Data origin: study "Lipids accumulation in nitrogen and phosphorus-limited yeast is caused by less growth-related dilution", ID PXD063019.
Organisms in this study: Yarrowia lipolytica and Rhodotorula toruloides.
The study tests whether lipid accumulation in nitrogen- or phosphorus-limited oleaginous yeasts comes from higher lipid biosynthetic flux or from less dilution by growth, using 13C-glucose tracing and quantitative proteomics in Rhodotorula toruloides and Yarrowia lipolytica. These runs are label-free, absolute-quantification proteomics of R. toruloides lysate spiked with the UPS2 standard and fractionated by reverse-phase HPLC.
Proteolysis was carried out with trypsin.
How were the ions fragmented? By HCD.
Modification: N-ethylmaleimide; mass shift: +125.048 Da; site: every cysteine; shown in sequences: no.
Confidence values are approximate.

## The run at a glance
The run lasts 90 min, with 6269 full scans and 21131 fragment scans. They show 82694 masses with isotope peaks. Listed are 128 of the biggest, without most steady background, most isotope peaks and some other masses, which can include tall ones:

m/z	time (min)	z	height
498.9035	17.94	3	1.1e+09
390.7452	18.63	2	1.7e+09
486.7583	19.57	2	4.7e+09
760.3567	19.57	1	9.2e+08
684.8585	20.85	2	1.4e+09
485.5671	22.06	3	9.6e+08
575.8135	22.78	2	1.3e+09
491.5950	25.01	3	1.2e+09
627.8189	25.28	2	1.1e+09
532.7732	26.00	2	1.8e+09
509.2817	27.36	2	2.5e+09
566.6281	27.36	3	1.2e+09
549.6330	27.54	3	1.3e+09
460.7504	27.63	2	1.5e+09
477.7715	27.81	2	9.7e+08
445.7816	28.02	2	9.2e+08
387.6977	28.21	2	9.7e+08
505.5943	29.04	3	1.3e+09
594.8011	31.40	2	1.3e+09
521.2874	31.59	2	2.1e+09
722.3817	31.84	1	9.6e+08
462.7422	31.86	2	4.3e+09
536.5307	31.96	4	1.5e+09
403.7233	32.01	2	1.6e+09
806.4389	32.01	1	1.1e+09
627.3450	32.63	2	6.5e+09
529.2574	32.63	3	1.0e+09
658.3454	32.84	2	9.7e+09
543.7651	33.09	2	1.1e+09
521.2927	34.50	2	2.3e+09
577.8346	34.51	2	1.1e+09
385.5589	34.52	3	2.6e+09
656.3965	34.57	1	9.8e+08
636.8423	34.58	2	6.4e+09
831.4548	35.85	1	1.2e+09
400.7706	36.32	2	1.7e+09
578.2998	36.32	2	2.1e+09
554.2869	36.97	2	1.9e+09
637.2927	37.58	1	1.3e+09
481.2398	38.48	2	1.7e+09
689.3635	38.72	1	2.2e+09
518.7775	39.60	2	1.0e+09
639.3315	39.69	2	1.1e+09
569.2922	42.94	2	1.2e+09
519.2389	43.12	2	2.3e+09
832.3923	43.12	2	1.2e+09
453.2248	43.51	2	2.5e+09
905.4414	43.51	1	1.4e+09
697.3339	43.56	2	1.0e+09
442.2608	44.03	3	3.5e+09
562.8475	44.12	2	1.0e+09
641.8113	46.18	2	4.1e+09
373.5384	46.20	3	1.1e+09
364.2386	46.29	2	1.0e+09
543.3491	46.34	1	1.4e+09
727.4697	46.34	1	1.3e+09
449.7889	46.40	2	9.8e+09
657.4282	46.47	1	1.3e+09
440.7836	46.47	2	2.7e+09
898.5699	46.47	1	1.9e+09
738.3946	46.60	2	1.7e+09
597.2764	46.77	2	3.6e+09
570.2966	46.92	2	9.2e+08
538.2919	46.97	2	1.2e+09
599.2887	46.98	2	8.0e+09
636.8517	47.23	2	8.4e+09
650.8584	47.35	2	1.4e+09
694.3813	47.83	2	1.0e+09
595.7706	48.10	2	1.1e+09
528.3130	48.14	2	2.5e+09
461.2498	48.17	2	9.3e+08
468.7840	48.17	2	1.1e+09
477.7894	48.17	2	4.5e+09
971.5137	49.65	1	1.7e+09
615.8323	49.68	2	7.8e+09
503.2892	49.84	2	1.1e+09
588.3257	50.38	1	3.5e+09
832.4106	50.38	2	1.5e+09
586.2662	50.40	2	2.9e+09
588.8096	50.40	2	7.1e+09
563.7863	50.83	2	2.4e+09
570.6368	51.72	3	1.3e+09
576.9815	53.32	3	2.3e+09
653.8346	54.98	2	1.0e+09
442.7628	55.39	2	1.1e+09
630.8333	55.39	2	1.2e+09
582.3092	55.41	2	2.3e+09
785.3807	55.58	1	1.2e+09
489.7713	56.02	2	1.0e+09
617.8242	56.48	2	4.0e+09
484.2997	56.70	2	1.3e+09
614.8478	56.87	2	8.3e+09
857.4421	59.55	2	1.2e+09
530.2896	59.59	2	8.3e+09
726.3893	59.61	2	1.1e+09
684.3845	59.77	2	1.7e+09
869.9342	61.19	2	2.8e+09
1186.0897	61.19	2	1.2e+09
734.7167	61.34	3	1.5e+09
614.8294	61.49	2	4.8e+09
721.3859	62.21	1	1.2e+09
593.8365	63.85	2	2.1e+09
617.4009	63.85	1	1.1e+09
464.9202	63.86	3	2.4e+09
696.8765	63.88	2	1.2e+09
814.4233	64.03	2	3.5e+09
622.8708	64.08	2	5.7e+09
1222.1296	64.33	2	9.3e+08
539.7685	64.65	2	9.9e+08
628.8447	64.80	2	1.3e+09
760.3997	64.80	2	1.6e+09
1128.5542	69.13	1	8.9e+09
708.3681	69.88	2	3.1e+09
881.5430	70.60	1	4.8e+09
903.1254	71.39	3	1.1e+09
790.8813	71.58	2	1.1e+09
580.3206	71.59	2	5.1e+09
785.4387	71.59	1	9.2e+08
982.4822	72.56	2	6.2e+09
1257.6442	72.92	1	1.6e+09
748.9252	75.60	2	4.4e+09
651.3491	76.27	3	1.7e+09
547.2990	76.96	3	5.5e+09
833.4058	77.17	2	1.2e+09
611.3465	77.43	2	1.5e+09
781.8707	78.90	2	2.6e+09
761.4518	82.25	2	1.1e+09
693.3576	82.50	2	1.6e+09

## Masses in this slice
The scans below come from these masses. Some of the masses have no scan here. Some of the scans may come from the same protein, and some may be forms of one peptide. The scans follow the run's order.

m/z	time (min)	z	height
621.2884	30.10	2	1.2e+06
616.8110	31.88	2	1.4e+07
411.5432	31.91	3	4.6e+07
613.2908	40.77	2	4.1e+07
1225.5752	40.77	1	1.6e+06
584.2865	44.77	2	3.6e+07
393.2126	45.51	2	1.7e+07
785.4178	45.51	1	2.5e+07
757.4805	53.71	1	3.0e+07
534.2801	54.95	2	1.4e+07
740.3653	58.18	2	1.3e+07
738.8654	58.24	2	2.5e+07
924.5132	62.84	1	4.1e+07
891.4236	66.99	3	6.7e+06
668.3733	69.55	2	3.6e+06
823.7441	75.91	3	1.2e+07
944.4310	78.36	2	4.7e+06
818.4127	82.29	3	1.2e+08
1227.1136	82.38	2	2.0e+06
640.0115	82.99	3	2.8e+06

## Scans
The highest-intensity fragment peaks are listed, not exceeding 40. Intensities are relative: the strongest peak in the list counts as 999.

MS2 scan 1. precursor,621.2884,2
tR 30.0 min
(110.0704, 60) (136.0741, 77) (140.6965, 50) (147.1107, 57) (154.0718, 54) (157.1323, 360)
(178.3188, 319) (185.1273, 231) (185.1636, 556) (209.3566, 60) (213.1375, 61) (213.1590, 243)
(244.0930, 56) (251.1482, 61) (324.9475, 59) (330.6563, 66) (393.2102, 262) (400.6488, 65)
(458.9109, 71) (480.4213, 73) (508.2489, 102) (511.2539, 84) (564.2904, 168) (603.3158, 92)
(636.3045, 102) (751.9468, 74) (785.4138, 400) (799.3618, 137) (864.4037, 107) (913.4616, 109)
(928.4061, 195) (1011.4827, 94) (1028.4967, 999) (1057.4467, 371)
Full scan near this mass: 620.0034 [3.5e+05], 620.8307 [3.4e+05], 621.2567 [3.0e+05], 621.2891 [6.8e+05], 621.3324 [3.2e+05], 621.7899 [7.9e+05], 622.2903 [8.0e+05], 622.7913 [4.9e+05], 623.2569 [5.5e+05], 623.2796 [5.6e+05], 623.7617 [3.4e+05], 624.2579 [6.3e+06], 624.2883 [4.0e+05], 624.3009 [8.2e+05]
Putative peptide: ALEEYNM(ox)VEK 99%
Ions assigned:
ion	m/z
y8	1057.4467
a2	157.1323
b2	185.1273
y7	928.4061
y6	799.3618
y7-CH4SO	864.4037
y5	636.3045
imm Y	136.0741
y1	147.1107

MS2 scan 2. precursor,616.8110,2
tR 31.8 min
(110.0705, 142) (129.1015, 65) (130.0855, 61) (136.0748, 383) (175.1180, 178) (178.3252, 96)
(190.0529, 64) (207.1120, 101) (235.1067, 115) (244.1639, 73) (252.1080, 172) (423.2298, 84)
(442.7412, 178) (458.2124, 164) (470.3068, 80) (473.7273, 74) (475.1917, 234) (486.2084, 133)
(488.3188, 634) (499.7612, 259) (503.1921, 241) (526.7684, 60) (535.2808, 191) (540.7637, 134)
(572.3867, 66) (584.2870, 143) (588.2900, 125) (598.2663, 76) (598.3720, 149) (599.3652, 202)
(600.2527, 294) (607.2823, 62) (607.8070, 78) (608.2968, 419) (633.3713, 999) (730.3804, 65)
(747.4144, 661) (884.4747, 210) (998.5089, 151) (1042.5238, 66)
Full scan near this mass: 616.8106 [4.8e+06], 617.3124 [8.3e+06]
Putative peptide: YANHNPIFTR 99%
Ions assigned:
ion	m/z
y5	633.3713
y6	747.4144
parent-NH3^2+	608.2968
imm Y	136.0748
b5	600.2527
y8^2+	499.7612
y7	884.4747
y9^2+	535.2808
y7^2+	442.7412
y1	175.1180
internal NH	252.1080
a4	458.2124
y8	998.5089
imm H	110.0705
b4	486.2084
b2	235.1067
a2	207.1120
y3	423.2298
parent-H2O^2+	607.8070
y6-NH3	730.3804
y9-NH3^2+	526.7684

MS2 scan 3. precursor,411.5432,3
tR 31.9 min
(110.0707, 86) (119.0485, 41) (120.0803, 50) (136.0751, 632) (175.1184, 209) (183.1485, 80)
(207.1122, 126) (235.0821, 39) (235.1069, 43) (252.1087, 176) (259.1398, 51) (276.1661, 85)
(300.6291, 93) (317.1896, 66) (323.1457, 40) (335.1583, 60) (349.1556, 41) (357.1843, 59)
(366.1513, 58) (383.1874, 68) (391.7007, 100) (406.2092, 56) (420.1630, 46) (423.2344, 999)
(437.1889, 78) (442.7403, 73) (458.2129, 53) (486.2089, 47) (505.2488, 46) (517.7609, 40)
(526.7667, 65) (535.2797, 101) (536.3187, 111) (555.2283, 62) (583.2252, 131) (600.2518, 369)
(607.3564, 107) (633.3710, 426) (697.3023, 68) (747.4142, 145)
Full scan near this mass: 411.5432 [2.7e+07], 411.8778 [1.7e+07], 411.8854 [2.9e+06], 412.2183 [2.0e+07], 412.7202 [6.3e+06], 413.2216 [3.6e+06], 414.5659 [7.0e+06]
Same neutral mass as scan 2, in a different charge state and at about the same time. Shared peaks include scan 2's b4, b5, y1, y3, y5, y6, y7^2+ and y9^2+.
Putative peptide: YANHNPIFTR 99%
Ions assigned:
ion	m/z
y3	423.2344
imm Y	136.0751
y5	633.3710
b5	600.2518
y1	175.1184
internal NH	252.1087
y6	747.4142
b5-NH3	583.2252
a2	207.1122
y4	536.3187
y9^2+	535.2797
b5^2+	300.6291
imm H	110.0707
y2	276.1661
internal ANHN	437.1889
y7^2+	442.7403
b6	697.3023
y5^2+	317.1896
y9-NH3^2+	526.7667
internal NHN	366.1513
y3-NH3	406.2092
a4	458.2129
y2-NH3	259.1398
imm F	120.0803
b4	486.2089
b2	235.1069
internal ANH	323.1457

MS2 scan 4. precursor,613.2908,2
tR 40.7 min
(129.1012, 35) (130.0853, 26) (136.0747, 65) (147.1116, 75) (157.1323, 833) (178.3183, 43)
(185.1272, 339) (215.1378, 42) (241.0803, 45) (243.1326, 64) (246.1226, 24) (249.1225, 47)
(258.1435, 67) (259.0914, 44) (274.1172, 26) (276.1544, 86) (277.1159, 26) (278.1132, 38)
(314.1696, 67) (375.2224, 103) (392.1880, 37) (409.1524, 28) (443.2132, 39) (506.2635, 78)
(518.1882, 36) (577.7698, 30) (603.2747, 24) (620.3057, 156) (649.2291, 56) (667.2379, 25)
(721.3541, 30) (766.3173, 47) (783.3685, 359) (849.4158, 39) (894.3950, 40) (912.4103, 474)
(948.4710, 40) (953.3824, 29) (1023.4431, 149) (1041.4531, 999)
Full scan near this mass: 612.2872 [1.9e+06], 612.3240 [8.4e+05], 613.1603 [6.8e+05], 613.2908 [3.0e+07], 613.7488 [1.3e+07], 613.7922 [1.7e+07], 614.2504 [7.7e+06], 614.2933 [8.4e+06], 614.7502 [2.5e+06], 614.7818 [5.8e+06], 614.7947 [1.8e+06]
Relative to scan 1, the neutral mass is about 16.00 Da lighter. Shared peaks include scan 1's b2 and y1. Moved by the same mass: that scan's y5 to 620.3057, y6 to 783.3685, y7 to 912.4103, y8 to 1041.4531.
Putative peptide: ALEEYNMVEK 99%
Ions assigned:
ion	m/z
y8	1041.4531
a2	157.1323
y7	912.4103
y6	783.3685
b2	185.1272
y5	620.3057
y8-H2O	1023.4431
y3	375.2224
y2	276.1544
y4	506.2635
y1	147.1116
b3	314.1696
y2-H2O	258.1435
imm Y	136.0747
internal LE	243.1326
internal EE-H2O	241.0803
internal EE	259.0914
internal LE-CO	215.1378
y7-H2O	894.3950
b4	443.2132
internal YN	278.1132
y6^2+	392.1880
y1-H2O	129.1012
y9^2+	577.7698
internal YNM	409.1524
y1-NH3	130.0853
y5-NH3	603.2747

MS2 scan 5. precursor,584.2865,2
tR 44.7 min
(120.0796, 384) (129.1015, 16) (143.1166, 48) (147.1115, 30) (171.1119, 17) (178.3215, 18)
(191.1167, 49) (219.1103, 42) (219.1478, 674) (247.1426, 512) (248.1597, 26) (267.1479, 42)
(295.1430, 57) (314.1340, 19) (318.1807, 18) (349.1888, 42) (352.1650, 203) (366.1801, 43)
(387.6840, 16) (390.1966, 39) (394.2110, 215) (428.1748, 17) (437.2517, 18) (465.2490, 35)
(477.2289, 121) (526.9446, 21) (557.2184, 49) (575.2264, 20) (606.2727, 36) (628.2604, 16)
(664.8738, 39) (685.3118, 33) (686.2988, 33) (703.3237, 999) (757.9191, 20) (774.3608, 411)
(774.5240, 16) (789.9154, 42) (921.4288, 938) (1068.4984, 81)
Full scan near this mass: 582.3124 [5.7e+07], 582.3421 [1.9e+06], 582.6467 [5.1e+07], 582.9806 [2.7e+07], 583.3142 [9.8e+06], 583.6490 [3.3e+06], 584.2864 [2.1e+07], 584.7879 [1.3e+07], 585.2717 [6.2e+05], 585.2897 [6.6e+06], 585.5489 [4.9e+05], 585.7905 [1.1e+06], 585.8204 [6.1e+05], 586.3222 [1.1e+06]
Putative peptide: VFFAPESNEK 99%
Ions assigned:
ion	m/z
y6	703.3237
y8	921.4288
a2	219.1478
b2	247.1426
y7	774.3608
imm F	120.0796
b3	394.2110
y6^2+	352.1650
y4	477.2289
y9	1068.4984
internal FF	295.1430
internal PESNE	557.2184
internal FA-CO	191.1167
internal FFA	366.1801
internal FA	219.1103
internal FF-CO	267.1479
y3	390.1966
y5	606.2727
b4	465.2490
y6-H2O	685.3118
y6-NH3	686.2988
y1	147.1115
internal PES	314.1340
a4	437.2517
internal PESN	428.1748
y7^2+	387.6840
y1-H2O	129.1015

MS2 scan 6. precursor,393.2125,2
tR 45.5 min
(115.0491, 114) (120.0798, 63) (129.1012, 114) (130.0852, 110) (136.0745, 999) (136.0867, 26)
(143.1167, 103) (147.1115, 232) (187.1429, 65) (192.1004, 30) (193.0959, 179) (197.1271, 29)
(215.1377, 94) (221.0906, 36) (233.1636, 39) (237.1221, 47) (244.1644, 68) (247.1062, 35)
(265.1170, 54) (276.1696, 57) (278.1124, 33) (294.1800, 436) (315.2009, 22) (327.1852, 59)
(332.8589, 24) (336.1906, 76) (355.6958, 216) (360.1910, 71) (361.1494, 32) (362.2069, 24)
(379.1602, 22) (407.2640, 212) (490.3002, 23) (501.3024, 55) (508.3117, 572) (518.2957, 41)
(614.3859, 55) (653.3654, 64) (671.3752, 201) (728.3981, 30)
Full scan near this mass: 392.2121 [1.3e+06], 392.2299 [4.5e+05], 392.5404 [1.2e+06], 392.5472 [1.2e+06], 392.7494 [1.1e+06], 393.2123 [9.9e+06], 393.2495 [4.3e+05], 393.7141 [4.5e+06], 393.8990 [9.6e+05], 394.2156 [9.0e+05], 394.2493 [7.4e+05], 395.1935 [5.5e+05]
Putative peptide: GGYTLFK 99%
Ions assigned:
ion	m/z
imm Y	136.0745
y4	508.3117
y2	294.1800
y1	147.1115
y6-H2O^2+	355.6958
y3	407.2640
y5	671.3752
internal GY-CO	193.0959
b2	115.0491
y1-H2O	129.1012
y1-NH3	130.0852
internal TL	215.1377
y5^2+	336.1906
internal TL-CO	187.1429
y5-H2O	653.3654
imm F	120.0798
y5-H2O^2+	327.1852
y2-H2O	276.1696
internal YT	265.1170
internal YT-CO	237.1221
internal GY	221.0906
internal YT-H2O	247.1062
b3	278.1124
b4-H2O	361.1494
y6	728.3981
internal TL-H2O	197.1271
internal TLF	362.2069
y4-H2O	490.3002
b4	379.1602

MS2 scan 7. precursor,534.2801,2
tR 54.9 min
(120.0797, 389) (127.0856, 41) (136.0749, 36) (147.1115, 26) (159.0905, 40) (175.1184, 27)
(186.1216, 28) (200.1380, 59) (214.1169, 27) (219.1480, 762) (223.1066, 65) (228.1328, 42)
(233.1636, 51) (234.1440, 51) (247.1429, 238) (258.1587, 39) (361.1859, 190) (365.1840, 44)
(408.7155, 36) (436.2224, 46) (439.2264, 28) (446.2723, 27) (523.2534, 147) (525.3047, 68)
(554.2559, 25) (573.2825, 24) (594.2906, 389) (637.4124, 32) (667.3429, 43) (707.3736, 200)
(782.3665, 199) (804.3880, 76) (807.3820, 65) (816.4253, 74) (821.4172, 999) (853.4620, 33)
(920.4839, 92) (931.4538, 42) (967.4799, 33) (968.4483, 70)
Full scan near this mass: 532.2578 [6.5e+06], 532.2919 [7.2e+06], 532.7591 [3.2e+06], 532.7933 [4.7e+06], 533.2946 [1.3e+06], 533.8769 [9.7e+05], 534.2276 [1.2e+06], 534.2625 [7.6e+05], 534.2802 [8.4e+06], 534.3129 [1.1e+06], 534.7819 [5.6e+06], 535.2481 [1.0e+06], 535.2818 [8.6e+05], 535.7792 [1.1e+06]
Putative peptide: FVNLASAMSK 99%
Ions assigned:
ion	m/z
y8	821.4172
a2	219.1480
y6	594.2906
imm F	120.0797
b2	247.1429
y7	707.3736
b3	361.1859
y5	523.2534
y9	920.4839
y8-NH3	804.3880
internal NL-CO	200.1380
y2	234.1440
y4	436.2224
y3	365.1840
internal NL	228.1328
internal VN-CO	186.1216
internal VN	214.1169
y1	147.1115

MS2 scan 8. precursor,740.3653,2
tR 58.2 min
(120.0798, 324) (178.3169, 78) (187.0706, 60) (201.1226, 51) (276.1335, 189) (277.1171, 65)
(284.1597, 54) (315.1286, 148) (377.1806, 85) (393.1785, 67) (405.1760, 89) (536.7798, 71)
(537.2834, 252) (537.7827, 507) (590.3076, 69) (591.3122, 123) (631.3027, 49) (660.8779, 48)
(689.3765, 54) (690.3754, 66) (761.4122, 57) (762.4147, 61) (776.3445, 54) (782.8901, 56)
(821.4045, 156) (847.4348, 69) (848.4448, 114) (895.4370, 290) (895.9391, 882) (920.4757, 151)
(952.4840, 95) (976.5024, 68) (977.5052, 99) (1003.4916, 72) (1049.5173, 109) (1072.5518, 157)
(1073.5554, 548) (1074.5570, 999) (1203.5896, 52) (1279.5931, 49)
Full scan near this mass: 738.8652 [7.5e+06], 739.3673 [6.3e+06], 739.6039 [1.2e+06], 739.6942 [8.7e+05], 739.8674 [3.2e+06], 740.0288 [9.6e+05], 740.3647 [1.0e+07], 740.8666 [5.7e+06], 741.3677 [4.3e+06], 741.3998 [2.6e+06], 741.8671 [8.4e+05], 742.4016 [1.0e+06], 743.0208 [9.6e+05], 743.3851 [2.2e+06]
Putative peptide: AGFEPGASAVLMNGR selected as M+3 70%
Ions assigned:
ion	m/z
y11 iso2	1074.5570
y11 iso1	1073.5554
y11^2+ iso2	537.7827
imm F	120.0798
y11^2+ iso1	537.2834
b3	276.1335
y11	1072.5518
y5 iso1	591.3122
y8 iso1	848.4448
b4	405.1760
a4	377.1806
y11^2+	536.7798
y8	847.4348
y5	590.3076
y6 iso1	690.3754
y6	689.3765

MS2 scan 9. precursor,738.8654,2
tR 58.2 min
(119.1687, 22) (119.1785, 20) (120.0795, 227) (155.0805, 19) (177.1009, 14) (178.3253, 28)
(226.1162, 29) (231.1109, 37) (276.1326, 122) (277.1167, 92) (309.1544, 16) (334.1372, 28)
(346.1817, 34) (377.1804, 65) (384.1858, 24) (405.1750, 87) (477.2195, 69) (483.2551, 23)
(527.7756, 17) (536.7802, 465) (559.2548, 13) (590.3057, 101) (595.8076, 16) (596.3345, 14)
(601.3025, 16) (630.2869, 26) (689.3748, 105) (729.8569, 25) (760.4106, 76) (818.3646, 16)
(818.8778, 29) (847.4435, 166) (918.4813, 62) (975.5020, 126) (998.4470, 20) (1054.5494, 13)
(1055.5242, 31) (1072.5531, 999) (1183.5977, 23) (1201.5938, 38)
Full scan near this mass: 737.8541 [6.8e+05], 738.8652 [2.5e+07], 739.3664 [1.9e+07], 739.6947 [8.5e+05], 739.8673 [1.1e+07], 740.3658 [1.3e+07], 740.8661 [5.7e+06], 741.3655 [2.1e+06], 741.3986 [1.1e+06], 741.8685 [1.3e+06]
Putative peptide: AGFEPGASAVLMNGR 99%
Ions assigned:
ion	m/z
y11	1072.5531
y11^2+	536.7802
imm F	120.0795
y8	847.4435
y10	975.5020
b3	276.1326
y6	689.3748
y5	590.3057
internal FE	277.1167
b4	405.1750
y7	760.4106
y4	477.2195
a4	377.1804
y9	918.4813
y12	1201.5938
y3	346.1817
y11-NH3	1055.5242
internal PGA	226.1162
internal GFE	334.1372
b7	630.2869
parent-H2O^2+	729.8569
internal PGASA	384.1858
internal PGASAV	483.2551
internal PG	155.0805
y11-H2O^2+	527.7756
y12^2+	601.3025
y11-H2O	1054.5494
b6	559.2548

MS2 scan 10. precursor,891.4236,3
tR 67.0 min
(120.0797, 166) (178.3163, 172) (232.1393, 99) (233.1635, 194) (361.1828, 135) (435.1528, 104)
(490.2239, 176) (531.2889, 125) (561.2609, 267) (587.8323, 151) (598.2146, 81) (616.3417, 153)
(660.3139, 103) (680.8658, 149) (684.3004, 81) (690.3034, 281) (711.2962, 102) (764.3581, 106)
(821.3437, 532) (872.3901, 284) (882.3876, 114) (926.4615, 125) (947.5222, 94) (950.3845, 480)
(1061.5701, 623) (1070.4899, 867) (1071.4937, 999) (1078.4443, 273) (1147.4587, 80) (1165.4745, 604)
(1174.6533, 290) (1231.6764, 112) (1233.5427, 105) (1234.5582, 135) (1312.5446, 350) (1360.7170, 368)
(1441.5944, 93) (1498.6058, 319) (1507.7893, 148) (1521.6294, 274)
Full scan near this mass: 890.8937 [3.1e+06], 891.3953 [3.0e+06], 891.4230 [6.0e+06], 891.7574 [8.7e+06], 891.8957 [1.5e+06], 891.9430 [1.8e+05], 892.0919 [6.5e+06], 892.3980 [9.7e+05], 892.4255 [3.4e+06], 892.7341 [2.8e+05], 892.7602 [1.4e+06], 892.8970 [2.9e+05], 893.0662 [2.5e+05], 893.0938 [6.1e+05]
Putative peptide: LLTHPLSAGGNIGEFSQEMEAEEGR 99%
Ions assigned:
ion	m/z
b11	1061.5701
y10	1165.4745
y7	821.3437
y8	950.3845
b14	1360.7170
y11	1312.5446
y13	1498.6058
b12	1174.6533
y6	690.3034
y9	1078.4443
y5	561.2609
y4	490.2239
imm F	120.0797
b13^2+	616.3417
b12^2+	587.8323
b14^2+	680.8658
b15	1507.7893
y3	361.1828
b18^2+	926.4615
b11^2+	531.2889
b13	1231.6764
y2	232.1393
b10	947.5222
y12	1441.5944
y10-H2O	1147.4587
Probably mixed in: IFGDDYPTPDGTCVR, charge 2, m/z 890.89; its peaks: y5 660.3139, b6 711.2962, y7 872.3901, y9 1070.4899

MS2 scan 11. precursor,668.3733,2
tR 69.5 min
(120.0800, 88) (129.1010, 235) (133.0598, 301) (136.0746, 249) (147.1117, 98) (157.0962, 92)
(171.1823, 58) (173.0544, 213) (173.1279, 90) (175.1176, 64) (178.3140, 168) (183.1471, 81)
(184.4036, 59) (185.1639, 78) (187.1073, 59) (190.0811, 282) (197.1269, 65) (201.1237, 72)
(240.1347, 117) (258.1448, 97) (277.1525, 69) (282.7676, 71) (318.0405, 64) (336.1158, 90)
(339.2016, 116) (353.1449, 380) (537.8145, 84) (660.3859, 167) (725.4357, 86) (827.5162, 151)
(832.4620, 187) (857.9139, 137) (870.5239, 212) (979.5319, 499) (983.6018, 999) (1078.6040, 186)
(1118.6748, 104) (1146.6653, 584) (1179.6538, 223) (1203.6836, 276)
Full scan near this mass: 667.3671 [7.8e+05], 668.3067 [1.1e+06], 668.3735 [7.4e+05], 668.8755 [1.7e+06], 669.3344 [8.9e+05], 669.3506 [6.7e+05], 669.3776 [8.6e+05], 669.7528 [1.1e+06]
Putative peptide: GVTVFRPIIYGN 99%
Ions assigned:
ion	m/z
b9	983.6018
b10	1146.6653
y8	979.5319
y3	353.1449
y1	133.0598
y2	190.0811
b11	1203.6836
imm Y	136.0746
a2	129.1010
y10	1179.6538
y2-NH3	173.0544
b8	870.5239
y7	832.4620
y9	1078.6040
b6	660.3859
b3-H2O	240.1347
b4-H2O	339.2016
a10	1118.6748
b3	258.1448
b2	157.0962
y3-NH3	336.1158
internal VT-CO	173.1279
imm F	120.0800
internal VT	201.1237
internal IY	277.1525

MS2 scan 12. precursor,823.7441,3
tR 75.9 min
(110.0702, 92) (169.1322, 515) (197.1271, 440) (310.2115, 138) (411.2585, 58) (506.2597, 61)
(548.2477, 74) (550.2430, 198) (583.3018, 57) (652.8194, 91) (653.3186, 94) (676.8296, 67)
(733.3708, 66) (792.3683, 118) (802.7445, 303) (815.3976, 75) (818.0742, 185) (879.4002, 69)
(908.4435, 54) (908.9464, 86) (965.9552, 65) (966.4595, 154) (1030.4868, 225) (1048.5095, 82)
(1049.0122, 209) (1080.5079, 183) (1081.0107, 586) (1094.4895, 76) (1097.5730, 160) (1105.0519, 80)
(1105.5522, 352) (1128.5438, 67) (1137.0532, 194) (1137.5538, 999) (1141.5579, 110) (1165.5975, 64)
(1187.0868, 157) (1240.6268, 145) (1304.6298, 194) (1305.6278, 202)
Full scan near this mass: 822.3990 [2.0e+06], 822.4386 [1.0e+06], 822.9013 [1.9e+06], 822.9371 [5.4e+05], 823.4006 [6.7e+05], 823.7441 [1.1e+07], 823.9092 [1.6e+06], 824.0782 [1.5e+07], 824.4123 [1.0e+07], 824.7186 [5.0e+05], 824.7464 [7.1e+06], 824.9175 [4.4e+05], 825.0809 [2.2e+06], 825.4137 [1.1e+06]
Putative peptide: PVLTQDNLFHPLSQSPFPEM(ox)R 95%
Ions assigned:
ion	m/z
a2	169.1322
b2	197.1271
y9-CH4SO	1030.4868
y11 iso1	1305.6278
y19^2+	1137.0532
y11	1304.6298
parent-NH3^3+	818.0742
y18^2+	1080.5079
y11-CH4SO	1240.6268
b3	310.2115
y6	792.3683
y11^2+ iso1	653.3186
imm H	110.0702
y11^2+	652.8194
y15^2+ iso1	908.9464
y18-CH4SO^2+	1048.5095
y19-CH4SO^2+	1105.0519
y9	1094.4895
y7-CH4SO	815.3976
y4	548.2477
y7	879.4002
y19-NH3^2+	1128.5438
y16^2+	965.9552
b10	1165.5975
b4	411.2585
b10^2+	583.3018
y15^2+	908.4435

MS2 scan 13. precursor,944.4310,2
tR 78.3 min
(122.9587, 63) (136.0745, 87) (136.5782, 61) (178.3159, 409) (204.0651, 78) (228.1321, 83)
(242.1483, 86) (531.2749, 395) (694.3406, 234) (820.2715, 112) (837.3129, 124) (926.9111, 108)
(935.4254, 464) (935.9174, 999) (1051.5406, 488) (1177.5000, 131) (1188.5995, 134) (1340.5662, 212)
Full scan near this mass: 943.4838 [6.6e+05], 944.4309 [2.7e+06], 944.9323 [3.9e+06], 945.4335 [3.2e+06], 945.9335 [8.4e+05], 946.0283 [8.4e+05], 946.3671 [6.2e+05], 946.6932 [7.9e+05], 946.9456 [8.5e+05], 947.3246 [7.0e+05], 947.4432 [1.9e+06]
Putative peptide: QLCDDHPFIYPSAEK 90%
Ions assigned:
ion	m/z
parent-NH3^2+	935.9174
y9	1051.5406
parent-H2O^2+	935.4254
y5	531.2749
y6	694.3406
b10-NH3	1340.5662
y10	1188.5995
b9-NH3	1177.5000
b6	837.3129
imm Y	136.0745
b2	242.1483

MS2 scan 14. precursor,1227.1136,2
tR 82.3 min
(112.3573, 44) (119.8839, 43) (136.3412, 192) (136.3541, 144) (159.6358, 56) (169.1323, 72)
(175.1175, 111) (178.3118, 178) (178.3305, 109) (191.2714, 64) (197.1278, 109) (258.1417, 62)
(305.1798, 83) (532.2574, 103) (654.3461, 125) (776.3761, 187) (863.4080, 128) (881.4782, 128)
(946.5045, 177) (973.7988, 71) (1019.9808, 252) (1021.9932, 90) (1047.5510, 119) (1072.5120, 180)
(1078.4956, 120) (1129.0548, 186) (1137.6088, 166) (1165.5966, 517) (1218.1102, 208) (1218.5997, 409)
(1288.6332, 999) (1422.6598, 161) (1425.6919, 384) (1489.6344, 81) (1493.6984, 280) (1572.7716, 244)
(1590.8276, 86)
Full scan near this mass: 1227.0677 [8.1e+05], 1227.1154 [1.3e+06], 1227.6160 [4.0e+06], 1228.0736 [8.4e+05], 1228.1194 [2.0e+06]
Against scan 12, the neutral mass is about 16.00 Da lighter. Recurring here: that scan's b2 and b10. Moved by the same mass: that scan's y4 to 532.2574, y6 to 776.3761, y7 to 863.4080, y9 to 1078.4956, y11 to 1288.6332.
Putative peptide: PVLTQDNLFHPLSQSPFPEMR 99%
Ions assigned:
ion	m/z
y11	1288.6332
b10	1165.5966
parent-NH3^2+	1218.5997
y12	1425.6919
y13	1572.7716
parent-H2O^2+	1218.1102
y6	776.3761
y19^2+	1129.0548
y18^2+	1072.5120
a10	1137.6088
b8	881.4782
y7	863.4080
b6	654.3461
y9	1078.4956
y1	175.1175
b2	197.1278
y4	532.2574
y17^2+	1021.9932
b14	1590.8276
a2	169.1323

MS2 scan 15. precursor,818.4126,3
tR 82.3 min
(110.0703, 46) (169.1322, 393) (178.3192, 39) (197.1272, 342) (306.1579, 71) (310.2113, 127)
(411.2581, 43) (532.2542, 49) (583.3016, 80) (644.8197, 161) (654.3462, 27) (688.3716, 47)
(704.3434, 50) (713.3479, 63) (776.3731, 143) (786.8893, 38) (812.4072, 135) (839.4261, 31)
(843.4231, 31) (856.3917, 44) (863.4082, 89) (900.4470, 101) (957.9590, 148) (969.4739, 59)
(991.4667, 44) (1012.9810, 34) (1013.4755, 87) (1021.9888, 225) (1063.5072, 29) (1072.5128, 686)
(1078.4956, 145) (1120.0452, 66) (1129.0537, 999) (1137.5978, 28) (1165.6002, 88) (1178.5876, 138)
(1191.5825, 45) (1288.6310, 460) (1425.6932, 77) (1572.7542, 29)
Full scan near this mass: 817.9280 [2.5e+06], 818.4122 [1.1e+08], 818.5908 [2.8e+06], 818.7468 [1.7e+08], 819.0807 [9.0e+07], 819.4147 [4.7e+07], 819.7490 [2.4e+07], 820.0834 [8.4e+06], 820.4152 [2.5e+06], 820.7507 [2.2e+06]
Same neutral mass as scan 14, at another charge and at about the same time. Shared peaks include scan 14's y7, y9, y11, y12, y13, y17^2+, y18^2+ and y19^2+.
Putative peptide: PVLTQDNLFHPLSQSPFPEMR 99%
Ions assigned:
ion	m/z
y19^2+	1129.0537
y18^2+	1072.5128
y11	1288.6310
a2	169.1322
b2	197.1272
y17^2+	1021.9888
y11^2+	644.8197
y16^2+	957.9590
y9	1078.4956
y6	776.3731
y20^2+	1178.5876
parent-H2O^3+	812.4072
b3	310.2113
y15^2+	900.4470
y7	863.4082
b10	1165.6002
y17-NH3^2+	1013.4755
b10^2+	583.3016
y12	1425.6932
y2	306.1579
y19-H2O^2+	1120.0452
y12^2+	713.3479
y12-H2O^2+	704.3434
y4	532.2542
b12^2+	688.3716
imm H	110.0703
y10	1191.5825
y8	991.4667
b4	411.2581
y13^2+	786.8893
y17-H2O^2+	1012.9810
y14^2+	843.4231
b15^2+	839.4261
y13	1572.7542
y18-H2O^2+	1063.5072
a10	1137.5978
b6	654.3462

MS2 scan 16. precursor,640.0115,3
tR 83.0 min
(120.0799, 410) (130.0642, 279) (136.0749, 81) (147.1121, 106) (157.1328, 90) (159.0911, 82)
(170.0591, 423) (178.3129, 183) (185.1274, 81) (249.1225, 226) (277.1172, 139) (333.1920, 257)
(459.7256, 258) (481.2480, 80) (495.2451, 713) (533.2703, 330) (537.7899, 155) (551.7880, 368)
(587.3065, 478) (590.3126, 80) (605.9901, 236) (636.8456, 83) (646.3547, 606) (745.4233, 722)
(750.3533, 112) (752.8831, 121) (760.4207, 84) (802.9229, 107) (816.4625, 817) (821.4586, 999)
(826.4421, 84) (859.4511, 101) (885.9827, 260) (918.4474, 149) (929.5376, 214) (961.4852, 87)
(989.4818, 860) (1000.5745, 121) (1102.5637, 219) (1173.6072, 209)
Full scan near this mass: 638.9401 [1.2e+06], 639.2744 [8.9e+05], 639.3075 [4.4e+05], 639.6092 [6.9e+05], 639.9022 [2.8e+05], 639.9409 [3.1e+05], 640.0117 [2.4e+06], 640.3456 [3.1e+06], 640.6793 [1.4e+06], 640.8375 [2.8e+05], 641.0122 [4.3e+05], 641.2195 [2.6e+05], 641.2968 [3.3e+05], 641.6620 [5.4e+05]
Putative peptide: FEYRPGPAALAVIAEWK 99%
Ions assigned:
ion	m/z
y15^2+	821.4586
b9	989.4818
y7	816.4625
y6	745.4233
b9^2+	495.2451
y5	646.3547
b11^2+	587.3065
imm F	120.0799
b10^2+	551.7880
y4	533.2703
y16^2+	885.9827
b8^2+	459.7256
y2	333.1920
a2	249.1225
b10	1102.5637
y8	929.5376
b11	1173.6072
b8	918.4474
b2	277.1172
y9	1000.5745
b6	750.3533
y1	147.1121
internal AL-CO	157.1328
a9	961.4852
b12^2+	636.8456
imm W	159.0911
imm Y	136.0749
internal AL	185.1274

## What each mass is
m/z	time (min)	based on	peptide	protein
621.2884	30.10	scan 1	ALEEYNM(ox)VEK	BY PROTMAP: gi|342320670|gb|EGU12609.1| Proteophosphoglycan ppg4 [Rhodotorula glutinis ATCC 204091] (A0A0K3C8L8)
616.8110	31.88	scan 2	YANHNPIFTR	BY PROTMAP: gi|342320670|gb|EGU12609.1| Proteophosphoglycan ppg4 [Rhodotorula glutinis ATCC 204091] (A0A0K3C8L8)
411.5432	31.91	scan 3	YANHNPIFTR	BY PROTMAP: gi|342320670|gb|EGU12609.1| Proteophosphoglycan ppg4 [Rhodotorula glutinis ATCC 204091] (A0A0K3C8L8)
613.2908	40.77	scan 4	ALEEYNMVEK	BY PROTMAP: gi|342320670|gb|EGU12609.1| Proteophosphoglycan ppg4 [Rhodotorula glutinis ATCC 204091] (A0A0K3C8L8)
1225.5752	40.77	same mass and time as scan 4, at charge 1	ALEEYNMVEK	BY PROTMAP: gi|342320670|gb|EGU12609.1| Proteophosphoglycan ppg4 [Rhodotorula glutinis ATCC 204091] (A0A0K3C8L8)
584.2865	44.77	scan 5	VFFAPESNEK	Protein AF-9 homolog (A0A0K3CLA6)
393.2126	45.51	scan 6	GGYTLFK	BY PROTMAP: gi|342320670|gb|EGU12609.1| Proteophosphoglycan ppg4 [Rhodotorula glutinis ATCC 204091] (A0A0K3C8L8)
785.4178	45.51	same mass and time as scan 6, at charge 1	GGYTLFK	BY PROTMAP: gi|342320670|gb|EGU12609.1| Proteophosphoglycan ppg4 [Rhodotorula glutinis ATCC 204091] (A0A0K3C8L8)
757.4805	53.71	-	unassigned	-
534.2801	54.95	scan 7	FVNLASAMSK	BY PROTMAP: gi|342320670|gb|EGU12609.1| Proteophosphoglycan ppg4 [Rhodotorula glutinis ATCC 204091] (A0A0K3C8L8)
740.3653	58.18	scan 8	AGFEPGASAVLMNGR selected as M+3 (uncertain)	BY PROTMAP: gi|342320670|gb|EGU12609.1| Proteophosphoglycan ppg4 [Rhodotorula glutinis ATCC 204091] (A0A0K3C8L8), if the peptide is right
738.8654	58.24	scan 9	AGFEPGASAVLMNGR	BY PROTMAP: gi|342320670|gb|EGU12609.1| Proteophosphoglycan ppg4 [Rhodotorula glutinis ATCC 204091] (A0A0K3C8L8)
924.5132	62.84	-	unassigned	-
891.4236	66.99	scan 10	LLTHPLSAGGNIGEFSQEMEAEEGR	Protein AF-9 homolog (A0A0K3CLA6)
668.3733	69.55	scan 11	GVTVFRPIIYGN	Protein AF-9 homolog (A0A0K3CLA6)
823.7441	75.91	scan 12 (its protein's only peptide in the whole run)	PVLTQDNLFHPLSQSPFPEM(ox)R	BY PROTMAP: gi|472587604|gb|EMS25100.1| mRNA processing-related protein [Rhodosporidium toruloides NP11] gi|647398653|emb|CDR42756.1| RHTO0S07e03796g1_1 [Rhodosporidium toruloides] (A0A0K3CDQ3) (rests on one peptide)
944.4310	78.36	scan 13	QLCDDHPFIYPSAEK	2-oxoglutarate dehydrogenase, mitochondrial (A0A0K3CN74)
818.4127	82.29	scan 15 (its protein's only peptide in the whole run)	PVLTQDNLFHPLSQSPFPEMR	BY PROTMAP: gi|472587604|gb|EMS25100.1| mRNA processing-related protein [Rhodosporidium toruloides NP11] gi|647398653|emb|CDR42756.1| RHTO0S07e03796g1_1 [Rhodosporidium toruloides] (A0A0K3CDQ3) (rests on one peptide)
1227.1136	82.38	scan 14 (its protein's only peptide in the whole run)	PVLTQDNLFHPLSQSPFPEMR	BY PROTMAP: gi|472587604|gb|EMS25100.1| mRNA processing-related protein [Rhodosporidium toruloides NP11] gi|647398653|emb|CDR42756.1| RHTO0S07e03796g1_1 [Rhodosporidium toruloides] (A0A0K3CDQ3) (rests on one peptide)
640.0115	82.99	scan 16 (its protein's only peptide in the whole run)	FEYRPGPAALAVIAEWK	BY PROTMAP: gi|647401031|emb|CDR46961.1| RHTO0S13e04104g1_1 [Rhodosporidium toruloides] (A0A0K3CS35) (rests on one peptide)

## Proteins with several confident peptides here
- Scans 1, 2, 3, 4, 6, 7 and 9: 5 peptides of BY PROTMAP: gi|342320670|gb|EGU12609.1| Proteophosphoglycan ppg4 [Rhodotorula glutinis ATCC 204091] (FGENESH: predicted gene_1.681, A0A0K3C8L8). These scans cover residues 228-237, 387-396, 421-427, 713-722 and 879-893 of its 1120 residues. Scan 8 may belong here too.
- Scans 5, 10 and 11: 3 peptides of Protein AF-9 homolog (FGENESH: predicted gene_9.442, A0A0K3CLA6). These scans cover residues 11-22, 111-120 and 205-229 of its 276 residues.